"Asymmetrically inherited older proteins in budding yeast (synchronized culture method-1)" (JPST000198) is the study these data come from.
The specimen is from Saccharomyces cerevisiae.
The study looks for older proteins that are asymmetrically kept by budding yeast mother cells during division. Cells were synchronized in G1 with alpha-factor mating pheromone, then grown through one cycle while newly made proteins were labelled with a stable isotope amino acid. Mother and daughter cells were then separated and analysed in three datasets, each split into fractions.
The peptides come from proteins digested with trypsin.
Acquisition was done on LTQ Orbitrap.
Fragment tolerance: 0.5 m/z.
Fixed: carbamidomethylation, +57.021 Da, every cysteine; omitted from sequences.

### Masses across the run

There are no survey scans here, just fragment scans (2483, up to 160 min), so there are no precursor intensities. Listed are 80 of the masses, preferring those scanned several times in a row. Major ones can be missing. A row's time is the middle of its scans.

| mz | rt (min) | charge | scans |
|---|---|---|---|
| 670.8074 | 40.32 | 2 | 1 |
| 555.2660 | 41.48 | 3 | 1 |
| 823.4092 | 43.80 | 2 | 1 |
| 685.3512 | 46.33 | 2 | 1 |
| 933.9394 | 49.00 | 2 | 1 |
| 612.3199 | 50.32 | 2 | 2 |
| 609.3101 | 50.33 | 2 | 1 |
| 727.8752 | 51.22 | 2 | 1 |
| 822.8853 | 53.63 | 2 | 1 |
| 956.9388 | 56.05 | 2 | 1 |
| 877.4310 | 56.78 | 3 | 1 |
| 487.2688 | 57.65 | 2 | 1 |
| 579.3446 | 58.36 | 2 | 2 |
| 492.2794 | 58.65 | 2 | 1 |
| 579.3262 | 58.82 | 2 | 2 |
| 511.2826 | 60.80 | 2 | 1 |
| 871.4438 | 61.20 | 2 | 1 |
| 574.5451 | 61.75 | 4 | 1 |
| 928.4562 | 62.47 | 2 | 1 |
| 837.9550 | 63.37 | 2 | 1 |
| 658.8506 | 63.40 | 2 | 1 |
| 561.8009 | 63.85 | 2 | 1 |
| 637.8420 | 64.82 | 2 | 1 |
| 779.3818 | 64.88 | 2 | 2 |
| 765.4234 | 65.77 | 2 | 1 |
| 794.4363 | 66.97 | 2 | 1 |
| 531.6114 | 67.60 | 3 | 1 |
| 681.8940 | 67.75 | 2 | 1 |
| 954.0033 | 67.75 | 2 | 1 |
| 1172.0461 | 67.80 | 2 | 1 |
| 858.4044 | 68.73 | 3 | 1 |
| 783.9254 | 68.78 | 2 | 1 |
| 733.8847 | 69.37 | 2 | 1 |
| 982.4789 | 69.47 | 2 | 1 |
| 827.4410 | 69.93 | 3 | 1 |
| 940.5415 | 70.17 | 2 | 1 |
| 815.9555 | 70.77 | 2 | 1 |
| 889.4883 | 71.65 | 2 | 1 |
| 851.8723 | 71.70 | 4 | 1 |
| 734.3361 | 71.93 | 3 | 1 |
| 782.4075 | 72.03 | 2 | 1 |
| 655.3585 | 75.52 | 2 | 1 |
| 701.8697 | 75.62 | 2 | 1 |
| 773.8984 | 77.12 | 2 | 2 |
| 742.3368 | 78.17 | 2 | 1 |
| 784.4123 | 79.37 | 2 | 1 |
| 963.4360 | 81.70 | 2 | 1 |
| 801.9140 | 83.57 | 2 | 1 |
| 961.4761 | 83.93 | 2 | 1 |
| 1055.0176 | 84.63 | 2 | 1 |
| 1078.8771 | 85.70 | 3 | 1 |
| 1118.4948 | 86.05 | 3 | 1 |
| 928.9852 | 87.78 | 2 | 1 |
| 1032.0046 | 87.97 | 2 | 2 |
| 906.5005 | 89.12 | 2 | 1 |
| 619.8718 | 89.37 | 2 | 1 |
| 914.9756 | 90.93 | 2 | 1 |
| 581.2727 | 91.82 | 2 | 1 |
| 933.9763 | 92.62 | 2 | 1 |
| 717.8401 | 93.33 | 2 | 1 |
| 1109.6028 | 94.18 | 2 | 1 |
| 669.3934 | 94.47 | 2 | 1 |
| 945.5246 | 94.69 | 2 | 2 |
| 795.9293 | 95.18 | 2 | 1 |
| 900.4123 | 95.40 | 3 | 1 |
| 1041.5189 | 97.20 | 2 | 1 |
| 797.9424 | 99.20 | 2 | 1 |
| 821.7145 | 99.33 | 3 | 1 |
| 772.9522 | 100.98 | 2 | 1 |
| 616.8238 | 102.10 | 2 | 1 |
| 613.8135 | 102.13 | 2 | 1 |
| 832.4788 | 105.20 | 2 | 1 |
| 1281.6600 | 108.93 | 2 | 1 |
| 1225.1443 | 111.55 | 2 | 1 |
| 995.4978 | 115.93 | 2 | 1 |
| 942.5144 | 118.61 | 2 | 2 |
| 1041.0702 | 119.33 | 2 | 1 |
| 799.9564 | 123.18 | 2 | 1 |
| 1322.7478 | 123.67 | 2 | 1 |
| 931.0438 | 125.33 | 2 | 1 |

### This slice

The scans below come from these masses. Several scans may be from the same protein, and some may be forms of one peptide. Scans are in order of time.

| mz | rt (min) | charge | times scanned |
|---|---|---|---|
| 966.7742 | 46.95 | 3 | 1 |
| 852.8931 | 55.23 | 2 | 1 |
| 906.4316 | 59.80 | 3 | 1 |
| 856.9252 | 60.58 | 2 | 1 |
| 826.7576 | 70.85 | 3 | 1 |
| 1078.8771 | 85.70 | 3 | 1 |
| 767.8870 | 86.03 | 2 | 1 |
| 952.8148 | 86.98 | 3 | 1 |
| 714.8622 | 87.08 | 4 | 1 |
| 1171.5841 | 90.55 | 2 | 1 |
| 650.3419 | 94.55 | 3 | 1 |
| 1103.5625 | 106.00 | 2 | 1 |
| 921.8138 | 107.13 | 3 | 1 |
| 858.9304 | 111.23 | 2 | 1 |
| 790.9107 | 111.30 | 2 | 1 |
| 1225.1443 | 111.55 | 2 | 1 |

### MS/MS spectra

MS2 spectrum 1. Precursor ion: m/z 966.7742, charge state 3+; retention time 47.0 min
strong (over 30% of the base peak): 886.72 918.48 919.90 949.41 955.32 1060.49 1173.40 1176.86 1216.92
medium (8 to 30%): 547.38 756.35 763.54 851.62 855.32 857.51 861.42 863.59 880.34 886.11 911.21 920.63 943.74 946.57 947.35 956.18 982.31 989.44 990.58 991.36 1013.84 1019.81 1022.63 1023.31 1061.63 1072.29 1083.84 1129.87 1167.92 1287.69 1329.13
ID: LESHSSDVSASASDHTNIAAGGAADATNNK
How sure: 90%
Not ruled out: none close
Source protein: Uncharacterized protein YKL063C (YKL063C, P35725)
Peak identities: y5 (547.38); b7 (756.35); y16 2+ (763.54); b8 (855.32); y9 (861.42); b17 2+ (863.59); b28 3+ or y28-H2O 3+ (880.34); y28 3+ (886.11); y10 (918.48); b18 2+ (919.90); y20 2+ (943.74); b19-H2O 2+ (946.57); b19 2+ (955.32); y11 (989.44); y11 isotope (990.58); b20 2+ (991.36); b21 2+ (1019.81); y22 2+ (1022.63); y12 (1060.49); y12 isotope (1061.63); y23 2+ (1072.29); b23 2+ (1083.84); y24 2+ (1129.87); y13 or y25 2+ (1173.40); b25 2+ (1176.86); y26 2+ (1216.92); y14 (1287.69)

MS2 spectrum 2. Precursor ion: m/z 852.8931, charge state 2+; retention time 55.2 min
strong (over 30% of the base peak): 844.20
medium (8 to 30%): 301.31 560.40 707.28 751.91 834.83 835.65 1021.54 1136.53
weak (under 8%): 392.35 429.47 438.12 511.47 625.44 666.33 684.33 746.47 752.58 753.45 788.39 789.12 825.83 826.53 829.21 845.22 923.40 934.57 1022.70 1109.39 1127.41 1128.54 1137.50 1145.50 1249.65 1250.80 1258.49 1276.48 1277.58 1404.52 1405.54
ID: EYYLDSSTGEMKPGK
How sure: 99%
Not ruled out: none close
Source protein: RNA polymerase II transcriptional coactivator SUB1 (SUB1, P54000)
Peak identities: y3 (301.31); y4 (429.47); b3-H2O (438.12); y10 2+ (511.47); y5 (560.40); y12 2+ (625.44); b5-H2O (666.33); b5 (684.33); y13 2+ (707.28); y7 (746.47); y14 2+ (788.39); parent-H2O 2+ (844.20); y9 (934.57); y10 (1021.54); y10 isotope (1022.70); b10-H2O (1127.41); b10-H2O isotope (1128.54); y11 (1136.53); y11 isotope (1137.50); b10 (1145.50); y12 (1249.65); y12 isotope (1250.80); b11-H2O (1258.49); b11 (1276.48); b11 isotope (1277.58); b12 (1404.52); b12 isotope (1405.54)

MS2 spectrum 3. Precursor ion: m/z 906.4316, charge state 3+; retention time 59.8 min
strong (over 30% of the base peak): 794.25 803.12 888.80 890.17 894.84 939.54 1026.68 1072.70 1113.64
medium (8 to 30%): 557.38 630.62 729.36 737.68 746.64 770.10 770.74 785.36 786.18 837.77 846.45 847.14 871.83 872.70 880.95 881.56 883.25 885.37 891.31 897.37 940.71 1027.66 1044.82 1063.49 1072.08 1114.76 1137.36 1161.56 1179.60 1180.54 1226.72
ID: EDDNTPAGHAGNPTNISSPIVANSPNK
How sure: 90%
Not ruled out: none close
Source protein: Nucleoporin ASM4 (ASM4, Q05166)
Peak identities: y11 2+ or b5-H2O (557.38); y7 (729.36); b15 2+ (746.64); y15 2+ (770.10); b16 2+ (803.12); b17 2+ (846.45); b18-H2O 2+ (880.95); b18 2+ (890.17); y9 (939.54); y9 isotope (940.71); y10 (1026.68); y10 isotope (1027.66); b21 2+ (1044.82); y22 2+ (1072.08); y11 (1113.64); y11 isotope (1114.76); b23 2+ (1137.36); b12-H2O (1161.56); b12 or y24 2+ (1179.60); y12 (1226.72)

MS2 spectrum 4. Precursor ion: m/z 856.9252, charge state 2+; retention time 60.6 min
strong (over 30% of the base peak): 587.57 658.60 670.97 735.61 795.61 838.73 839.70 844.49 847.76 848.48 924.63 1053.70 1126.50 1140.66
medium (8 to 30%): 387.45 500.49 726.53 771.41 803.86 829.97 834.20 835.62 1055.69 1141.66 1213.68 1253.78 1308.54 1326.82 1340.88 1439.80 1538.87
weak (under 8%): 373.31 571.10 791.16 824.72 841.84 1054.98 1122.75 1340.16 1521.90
ID: NEESLSEEHASLLVR
How sure: 99%
Not ruled out: none close
Source protein: Mediator of RNA polymerase II transcription subunit 8 (MED8, P38304)
Peak identities: b3 (373.31); y3 (387.45); y4 (500.49); y10 2+ (571.10); y5 (587.57); y6 (658.60); y12 2+ (670.97); y13-H2O 2+ (726.53); y13 2+ (735.61); b7-H2O (771.41); y14-H2O 2+ (791.16); y7 (795.61); parent-H2O 2+ (847.76); y8 (924.63); y9 (1053.70); b9 (1055.69); y10-H2O (1122.75); b10 (1126.50); y10 (1140.66); y10 isotope (1141.66); b11 (1213.68); y11 (1253.78); b12 (1326.82); y12 (1340.88); b13 (1439.80); b14-NH3 (1521.90); b14 (1538.87)

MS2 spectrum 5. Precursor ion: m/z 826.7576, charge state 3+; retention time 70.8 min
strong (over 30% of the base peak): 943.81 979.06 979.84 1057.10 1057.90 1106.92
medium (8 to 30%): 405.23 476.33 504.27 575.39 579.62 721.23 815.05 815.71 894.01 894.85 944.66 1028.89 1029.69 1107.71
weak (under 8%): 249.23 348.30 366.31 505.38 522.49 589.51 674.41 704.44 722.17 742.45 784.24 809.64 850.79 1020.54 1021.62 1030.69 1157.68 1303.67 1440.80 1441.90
ID: EHVGVAVSCVPADKPLDDELLSK
How sure: 99%
Not ruled out: none close
Source protein: Pentafunctional AROM polypeptide (ARO1, P08566)
Peak identities: b2-H2O (249.23); b3-H2O (348.30); b3 (366.31); b4-H2O (405.23); b5-H2O (504.27); b5-H2O isotope (505.38); b5 (522.49); b6-H2O (575.39); y10 2+ (579.62); y5 (589.51); b7-H2O (674.41); y6 (704.44); y13 2+ (721.23); y15 2+ (850.79); y16 2+ (894.01); y17 2+ (943.81); y18 2+ (979.06); b10-H2O (1020.54); b10-H2O isotope (1021.62); y19 2+ (1028.89); y9 (1029.69); y9 isotope (1030.69); y20 2+ (1057.10); b20-H2O 2+ or b20-NH3 2+ (1057.90); y21 2+ (1106.92); y10 (1157.68); b13-H2O (1303.67); y13 (1440.80); y13 isotope (1441.90)

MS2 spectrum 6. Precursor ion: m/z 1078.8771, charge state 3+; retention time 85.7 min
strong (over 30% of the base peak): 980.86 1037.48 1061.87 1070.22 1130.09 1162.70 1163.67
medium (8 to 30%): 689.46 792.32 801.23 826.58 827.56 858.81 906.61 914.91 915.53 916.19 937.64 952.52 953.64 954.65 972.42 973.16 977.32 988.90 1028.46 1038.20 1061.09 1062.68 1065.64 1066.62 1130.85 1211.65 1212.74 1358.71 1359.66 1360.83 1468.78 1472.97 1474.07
ID: YVDQLNEDPHTHGIIVQLPLPAHLDEDR
How sure: 90%
Not ruled out: none close
Source protein: C-1-tetrahydrofolate synthase, cytoplasmic (ADE3, P07245)
Peak identities: y8 (952.52); y8 isotope (953.64); b8 (977.32); b17 2+ (980.86); b18 2+ (1037.48); y9 (1065.64); y20 2+ (1130.09); y10 (1162.70); y10 isotope (1163.67); b10 (1211.65); b10 isotope (1212.74)

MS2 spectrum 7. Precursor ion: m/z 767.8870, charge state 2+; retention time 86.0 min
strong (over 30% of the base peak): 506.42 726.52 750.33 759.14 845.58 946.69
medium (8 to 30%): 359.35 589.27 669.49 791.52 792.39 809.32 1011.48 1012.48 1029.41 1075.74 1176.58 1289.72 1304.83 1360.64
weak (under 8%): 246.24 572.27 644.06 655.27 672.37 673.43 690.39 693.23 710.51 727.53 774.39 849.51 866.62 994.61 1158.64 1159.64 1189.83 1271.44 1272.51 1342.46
ID: none found

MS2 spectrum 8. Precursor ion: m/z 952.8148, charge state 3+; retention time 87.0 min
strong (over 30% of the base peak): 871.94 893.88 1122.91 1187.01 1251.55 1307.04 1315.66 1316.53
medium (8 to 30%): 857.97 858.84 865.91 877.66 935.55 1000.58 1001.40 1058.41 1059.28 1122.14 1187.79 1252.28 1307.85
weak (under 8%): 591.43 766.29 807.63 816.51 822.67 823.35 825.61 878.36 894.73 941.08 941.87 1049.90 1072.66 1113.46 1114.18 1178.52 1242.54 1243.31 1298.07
ID: LIEEEQDTLAALETLDAGKPYHSNAK
How sure: 95%
Not ruled out: LIEEEQDTLAALETLDSGKPFHSNAK [5%]
Source protein: Aldehyde dehydrogenase [NAD(P)+] 1 (ALD2, P47771)
Peak identities for the first candidate: y7 (816.51); y15 2+ (822.67); y16 2+ (857.97); y24 3+ (877.66); y17 2+ (893.88); y18-H2O 2+ (941.08); y19 2+ (1000.58); y9 (1001.40); y20 2+ (1058.41); y10 (1072.66); y21 2+ (1122.14); y22 2+ (1187.01); y23 2+ (1251.55); y24 2+ (1315.66)

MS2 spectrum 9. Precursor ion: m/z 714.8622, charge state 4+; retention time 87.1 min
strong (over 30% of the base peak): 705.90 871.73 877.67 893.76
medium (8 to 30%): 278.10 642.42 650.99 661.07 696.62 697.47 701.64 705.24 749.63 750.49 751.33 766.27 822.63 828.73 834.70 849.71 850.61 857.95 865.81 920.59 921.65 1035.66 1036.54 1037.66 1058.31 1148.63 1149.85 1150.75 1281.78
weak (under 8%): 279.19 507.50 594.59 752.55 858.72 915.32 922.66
The same neutral mass as scan 8, in a different charge state and at about the same time. The peaks in common include scan 8's y15 2+, y16 2+, y17 2+, y20 2+ and y24 3+.
ID: LIEEEQDTLAALETLDAGKPYHSNAK
How sure: 90%
Not ruled out: none close
Source protein: Aldehyde dehydrogenase [NAD(P)+] 1 (ALD2, P47771)
Peak identities: y11 2+ (594.59); y12 2+ (650.99); y13 2+ (701.64); y20 3+ (705.90); y14 2+ (766.27); y15 2+ (822.63); y23 3+ (834.70); y16 2+ (857.95); y24-H2O 3+ (871.73); y24 3+ (877.67); y17 2+ (893.76); y25 3+ (915.32); y20 2+ (1058.31)

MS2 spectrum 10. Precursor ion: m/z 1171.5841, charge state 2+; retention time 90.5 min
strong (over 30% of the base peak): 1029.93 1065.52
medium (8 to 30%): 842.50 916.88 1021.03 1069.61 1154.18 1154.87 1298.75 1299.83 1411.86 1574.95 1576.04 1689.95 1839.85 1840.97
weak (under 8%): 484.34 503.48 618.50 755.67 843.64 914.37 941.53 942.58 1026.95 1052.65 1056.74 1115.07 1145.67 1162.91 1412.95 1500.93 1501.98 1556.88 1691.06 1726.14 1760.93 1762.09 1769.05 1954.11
ID: NVAPEAADYLTQQVSHDLVGSK
How sure: 99%
Not ruled out: none close
Source protein: Signal recognition particle receptor subunit alpha homolog (SRP101, P32916)
Peak identities: y5 (503.48); y6 (618.50); y7 (755.67); y8 (842.50); y8 isotope (843.64); b9-NH3 (914.37); y17 2+ (916.88); y9 (941.53); y9 isotope (942.58); y19 2+ (1029.93); y10-NH3 (1052.65); y20 2+ (1065.52); y10 (1069.61); b11 (1145.67); y12 (1298.75); y12 isotope (1299.83); y13 (1411.86); y13 isotope (1412.95); b14 (1500.93); b14 isotope (1501.98); y14-H2O (1556.88); y14 (1574.95); y14 isotope (1576.04); y15 (1689.95); y15 isotope (1691.06); y16 (1760.93); b17 (1839.85); b17 isotope (1840.97)

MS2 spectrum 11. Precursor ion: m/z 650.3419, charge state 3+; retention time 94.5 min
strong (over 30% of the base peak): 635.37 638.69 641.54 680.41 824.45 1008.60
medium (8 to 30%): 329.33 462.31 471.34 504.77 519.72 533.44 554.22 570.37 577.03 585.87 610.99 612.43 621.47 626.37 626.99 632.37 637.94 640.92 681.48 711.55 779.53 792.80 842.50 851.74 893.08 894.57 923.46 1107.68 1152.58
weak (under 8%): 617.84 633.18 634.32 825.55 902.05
ID: ECKPTLIVNDVFDAVTK
How sure: 99%
Not ruled out: none close
Source protein: Mitochondrial hydrolase YKR070W (YKR070W, P36151)
Peak identities: y3-H2O (329.33); b8-H2O 2+ (462.31); b8 2+ (471.34); y9 2+ (504.77); y5 (533.44); y15 3+ or y10 2+ (554.22); b10-H2O 2+ (577.03); b10 2+ (585.87); y11 2+ (610.99); b11-H2O 2+ (626.37); b11 2+ (635.37); y6 (680.41); y6 isotope (681.48); y7 (779.53); b7-H2O (824.45); b7 (842.50); b15 2+ (851.74); b16-H2O 2+ (893.08); y8 (894.57); y9 (1008.60); y10 (1107.68)

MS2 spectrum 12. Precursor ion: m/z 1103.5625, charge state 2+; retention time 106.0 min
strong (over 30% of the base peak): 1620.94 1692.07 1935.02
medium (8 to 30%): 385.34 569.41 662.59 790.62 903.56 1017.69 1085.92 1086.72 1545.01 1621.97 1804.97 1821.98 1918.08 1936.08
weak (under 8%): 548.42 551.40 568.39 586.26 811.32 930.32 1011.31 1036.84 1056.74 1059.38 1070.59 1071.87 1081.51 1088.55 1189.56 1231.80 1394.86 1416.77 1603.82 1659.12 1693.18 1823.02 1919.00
ID: NASEIAPEYLTNLQNYLPR
How sure: 99%
Not ruled out: none close
Source protein: Uncharacterized protein YBR225W (YBR225W, P38321)
Peak identities: y3 (385.34); y4 (548.42); b6-H2O (568.39); b6-NH3 (569.41); b6 (586.26); y5 (662.59); y6 (790.62); y7 (903.56); y17 2+ (1011.31); y8 (1017.69); b10-H2O (1070.59); b10 (1088.55); b11 (1189.56); y10 (1231.80); y11 (1394.86); b13 (1416.77); b14 (1545.01); y13-NH3 (1603.82); y13 (1620.94); y13 isotope (1621.97); y14 (1692.07); y14 isotope (1693.18); y15 or b16-NH3 (1804.97); b16 (1821.98); b16 isotope (1823.02); b17-NH3 (1918.08); b17-NH3 isotope (1919.00); b17 (1935.02); b17 isotope (1936.08)

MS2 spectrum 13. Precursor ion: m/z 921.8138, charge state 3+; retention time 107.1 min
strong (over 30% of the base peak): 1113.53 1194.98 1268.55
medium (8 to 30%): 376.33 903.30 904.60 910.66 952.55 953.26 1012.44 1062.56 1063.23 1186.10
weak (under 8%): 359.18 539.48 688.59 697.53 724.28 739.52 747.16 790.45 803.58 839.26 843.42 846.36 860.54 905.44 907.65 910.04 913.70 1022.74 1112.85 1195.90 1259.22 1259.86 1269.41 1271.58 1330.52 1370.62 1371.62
ID: NNFYTTLVQAIVENK[+6.0201]PADSSPDLSK[+6.0201]
How sure: 90%
Not ruled out: none close
Source protein: Alpha-1,2-mannosyltransferase MNN5 (MNN5, P46982)
Peak identities: b3 (376.33); y7 (739.52); y19 2+ (1012.44); y10 (1022.74); y20 2+ (1062.56); y21 2+ (1113.53); y22-H2O 2+ or y22-NH3 2+ (1186.10); y22 2+ (1194.98); y23-H2O 2+ (1259.22); y23 2+ (1268.55)

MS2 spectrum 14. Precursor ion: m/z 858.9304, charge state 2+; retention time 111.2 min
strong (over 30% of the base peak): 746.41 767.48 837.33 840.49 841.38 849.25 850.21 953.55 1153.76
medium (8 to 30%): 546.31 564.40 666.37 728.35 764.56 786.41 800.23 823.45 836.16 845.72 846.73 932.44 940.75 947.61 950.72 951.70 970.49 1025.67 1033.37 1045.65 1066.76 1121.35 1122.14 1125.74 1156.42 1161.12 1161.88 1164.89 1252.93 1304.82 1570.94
ID: TESFVSLWTNYLEK
How sure: 99%
Not ruled out: none close
Source protein: GRIP domain-containing protein RUD3 (RUD3, Q12234)
Peak identities: b5-H2O (546.31); b5 (564.40); y5 (666.37); b7-H2O (746.41); b7 (764.56); y6 (767.48); b8 (950.72); y7 (953.55); y8 (1066.76); y9 (1153.76); y10 (1252.93); b13 (1570.94)

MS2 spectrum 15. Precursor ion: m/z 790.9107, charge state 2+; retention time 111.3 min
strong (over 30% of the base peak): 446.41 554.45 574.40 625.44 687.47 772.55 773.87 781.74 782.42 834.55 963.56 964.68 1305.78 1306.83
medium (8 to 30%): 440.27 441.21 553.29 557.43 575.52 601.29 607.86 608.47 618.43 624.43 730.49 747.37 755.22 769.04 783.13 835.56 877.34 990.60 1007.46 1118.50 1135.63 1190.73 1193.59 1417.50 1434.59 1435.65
ID: FQDNLEFLQWLK
How sure: 99%
Not ruled out: none close
Source protein: Protein BIM1 (BIM1, P40013)
Peak identities: y3 (446.41); y4-NH3 (557.43); y4 (574.40); y4 isotope (575.52); b5-NH3 (601.29); b5 (618.43); y5 (687.47); b6 (747.37); parent-H2O 2+ (781.74); y6 (834.55); y6 isotope (835.56); b7-NH3 (877.34); y7 (963.56); y7 isotope (964.68); b8-NH3 (990.60); b8 (1007.46); b9-NH3 (1118.50); b9 (1135.63); y9 (1190.73); y10 (1305.78); y10 isotope (1306.83)

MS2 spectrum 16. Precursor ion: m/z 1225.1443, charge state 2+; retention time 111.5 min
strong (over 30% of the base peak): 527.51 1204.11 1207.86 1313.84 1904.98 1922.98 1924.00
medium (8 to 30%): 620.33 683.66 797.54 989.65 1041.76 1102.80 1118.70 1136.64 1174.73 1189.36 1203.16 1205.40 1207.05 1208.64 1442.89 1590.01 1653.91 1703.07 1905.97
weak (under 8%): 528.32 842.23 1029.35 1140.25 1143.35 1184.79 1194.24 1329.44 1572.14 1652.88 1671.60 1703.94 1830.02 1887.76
ID: IGEGSFGVLFEGTNMINGVPVAIK
How sure: 90%
Not ruled out: none close
Source protein: Casein kinase I homolog 1 (YCK1, P23291)
Peak identities: y5 (527.51); y5 isotope (528.32); a7 (620.33); y7 (683.66); y8 (797.54); b10-H2O (989.65); y10 (1041.76); b11-H2O (1118.70); b11 (1136.64); y22 2+ (1140.25); y13 (1313.84); y14 (1442.89); y15-H2O (1572.14); y15 (1590.01); b16 (1652.88); b16 isotope (1653.91); y16 (1703.07); y16 isotope (1703.94); b19-H2O (1904.98); b19-H2O isotope (1905.97); b19 (1922.98); b19 isotope (1924.00)

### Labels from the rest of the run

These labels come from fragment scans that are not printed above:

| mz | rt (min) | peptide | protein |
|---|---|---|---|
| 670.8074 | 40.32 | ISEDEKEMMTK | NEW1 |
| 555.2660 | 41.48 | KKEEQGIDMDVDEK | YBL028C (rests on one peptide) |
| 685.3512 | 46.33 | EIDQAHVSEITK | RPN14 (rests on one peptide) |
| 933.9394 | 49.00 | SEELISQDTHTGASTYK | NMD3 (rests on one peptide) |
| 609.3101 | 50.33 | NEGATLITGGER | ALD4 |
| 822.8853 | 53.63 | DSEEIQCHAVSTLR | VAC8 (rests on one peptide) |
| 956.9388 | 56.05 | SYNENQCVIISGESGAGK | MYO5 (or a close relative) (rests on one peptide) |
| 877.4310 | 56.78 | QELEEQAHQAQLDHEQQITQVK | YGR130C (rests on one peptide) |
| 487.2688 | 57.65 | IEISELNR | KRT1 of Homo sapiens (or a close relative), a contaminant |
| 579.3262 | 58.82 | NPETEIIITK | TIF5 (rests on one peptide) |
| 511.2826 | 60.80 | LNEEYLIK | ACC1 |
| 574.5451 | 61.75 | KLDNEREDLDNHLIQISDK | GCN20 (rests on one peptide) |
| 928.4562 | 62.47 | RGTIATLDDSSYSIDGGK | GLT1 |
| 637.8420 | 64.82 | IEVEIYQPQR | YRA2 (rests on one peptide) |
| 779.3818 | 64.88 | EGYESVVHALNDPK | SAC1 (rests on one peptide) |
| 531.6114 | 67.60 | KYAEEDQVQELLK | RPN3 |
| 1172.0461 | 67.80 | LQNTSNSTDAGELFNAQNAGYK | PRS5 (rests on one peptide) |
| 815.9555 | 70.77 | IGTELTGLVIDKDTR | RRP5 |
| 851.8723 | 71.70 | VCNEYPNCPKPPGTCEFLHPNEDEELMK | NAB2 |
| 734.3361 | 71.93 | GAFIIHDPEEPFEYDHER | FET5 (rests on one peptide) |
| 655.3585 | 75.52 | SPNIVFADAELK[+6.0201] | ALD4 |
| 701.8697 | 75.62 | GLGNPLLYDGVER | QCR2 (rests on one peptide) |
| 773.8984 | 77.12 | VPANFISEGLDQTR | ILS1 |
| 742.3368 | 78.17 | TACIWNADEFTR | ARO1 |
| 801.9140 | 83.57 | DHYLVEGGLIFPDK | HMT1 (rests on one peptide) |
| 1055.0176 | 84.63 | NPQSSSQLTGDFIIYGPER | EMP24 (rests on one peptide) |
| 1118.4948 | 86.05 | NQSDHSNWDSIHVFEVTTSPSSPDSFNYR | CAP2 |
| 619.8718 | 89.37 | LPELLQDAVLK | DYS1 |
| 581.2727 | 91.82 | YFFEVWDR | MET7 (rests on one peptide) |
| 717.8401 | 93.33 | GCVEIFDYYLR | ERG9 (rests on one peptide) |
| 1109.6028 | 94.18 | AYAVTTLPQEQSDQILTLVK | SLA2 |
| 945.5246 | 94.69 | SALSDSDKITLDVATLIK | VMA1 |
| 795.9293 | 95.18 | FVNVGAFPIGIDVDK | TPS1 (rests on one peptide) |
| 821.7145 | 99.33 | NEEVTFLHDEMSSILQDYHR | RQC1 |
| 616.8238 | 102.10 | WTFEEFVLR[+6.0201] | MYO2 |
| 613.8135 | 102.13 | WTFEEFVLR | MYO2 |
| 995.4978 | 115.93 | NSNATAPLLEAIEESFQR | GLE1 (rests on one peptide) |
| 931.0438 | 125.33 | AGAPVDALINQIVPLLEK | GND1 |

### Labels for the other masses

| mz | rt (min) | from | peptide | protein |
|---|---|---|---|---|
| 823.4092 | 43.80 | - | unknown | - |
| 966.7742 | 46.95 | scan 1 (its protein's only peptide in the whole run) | LESHSSDVSASASDHTNIAAGGAADATNNK | YKL063C (rests on one peptide) |
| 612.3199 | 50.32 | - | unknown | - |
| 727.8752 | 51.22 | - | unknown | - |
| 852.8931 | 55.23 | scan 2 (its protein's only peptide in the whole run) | EYYLDSSTGEMKPGK | SUB1 (rests on one peptide) |
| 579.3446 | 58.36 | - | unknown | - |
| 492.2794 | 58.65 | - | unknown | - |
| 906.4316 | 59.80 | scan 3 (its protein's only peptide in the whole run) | EDDNTPAGHAGNPTNISSPIVANSPNK | ASM4 (rests on one peptide) |
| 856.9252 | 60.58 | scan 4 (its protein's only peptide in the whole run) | NEESLSEEHASLLVR | MED8 (rests on one peptide) |
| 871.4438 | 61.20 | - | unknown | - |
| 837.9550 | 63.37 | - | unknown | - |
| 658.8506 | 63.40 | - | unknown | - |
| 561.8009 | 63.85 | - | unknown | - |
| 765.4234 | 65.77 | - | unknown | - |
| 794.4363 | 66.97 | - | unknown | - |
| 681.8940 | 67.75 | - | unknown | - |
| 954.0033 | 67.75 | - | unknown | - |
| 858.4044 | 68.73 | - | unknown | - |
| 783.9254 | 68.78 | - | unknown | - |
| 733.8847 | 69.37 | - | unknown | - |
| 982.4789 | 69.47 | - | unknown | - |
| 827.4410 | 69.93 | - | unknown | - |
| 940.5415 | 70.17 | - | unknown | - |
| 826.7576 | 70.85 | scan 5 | EHVGVAVSCVPADKPLDDELLSK | ARO1 |
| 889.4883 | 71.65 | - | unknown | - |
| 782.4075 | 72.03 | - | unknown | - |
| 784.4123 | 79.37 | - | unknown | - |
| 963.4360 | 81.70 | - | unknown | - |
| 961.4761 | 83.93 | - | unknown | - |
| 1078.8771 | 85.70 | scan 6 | YVDQLNEDPHTHGIIVQLPLPAHLDEDR | ADE3 |
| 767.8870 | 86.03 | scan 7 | unknown | - |
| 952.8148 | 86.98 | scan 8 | LIEEEQDTLAALETLDAGKPYHSNAK | ALD2 |
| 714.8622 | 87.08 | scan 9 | LIEEEQDTLAALETLDAGKPYHSNAK | ALD2 |
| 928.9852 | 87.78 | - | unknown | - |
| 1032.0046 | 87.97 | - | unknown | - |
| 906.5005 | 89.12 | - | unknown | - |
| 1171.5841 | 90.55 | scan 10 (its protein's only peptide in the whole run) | NVAPEAADYLTQQVSHDLVGSK | SRP101 (rests on one peptide) |
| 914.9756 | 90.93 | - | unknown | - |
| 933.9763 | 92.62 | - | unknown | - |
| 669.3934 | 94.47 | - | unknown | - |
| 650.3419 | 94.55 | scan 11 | ECKPTLIVNDVFDAVTK | YKR070W |
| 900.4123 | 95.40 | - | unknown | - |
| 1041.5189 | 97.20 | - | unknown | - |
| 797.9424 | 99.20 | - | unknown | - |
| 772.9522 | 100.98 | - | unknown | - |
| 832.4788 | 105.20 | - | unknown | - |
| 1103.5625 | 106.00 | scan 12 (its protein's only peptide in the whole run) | NASEIAPEYLTNLQNYLPR | YBR225W (rests on one peptide) |
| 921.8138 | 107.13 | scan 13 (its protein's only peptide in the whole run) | NNFYTTLVQAIVENK[+6.0201]PADSSPDLSK[+6.0201] | MNN5 (rests on one peptide) |
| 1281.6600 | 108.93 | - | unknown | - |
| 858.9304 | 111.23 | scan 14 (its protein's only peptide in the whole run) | TESFVSLWTNYLEK | RUD3 (rests on one peptide) |
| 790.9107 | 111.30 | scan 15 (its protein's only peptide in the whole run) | FQDNLEFLQWLK | BIM1 (rests on one peptide) |
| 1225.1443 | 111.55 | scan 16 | IGEGSFGVLFEGTNMINGVPVAIK | YCK1 |
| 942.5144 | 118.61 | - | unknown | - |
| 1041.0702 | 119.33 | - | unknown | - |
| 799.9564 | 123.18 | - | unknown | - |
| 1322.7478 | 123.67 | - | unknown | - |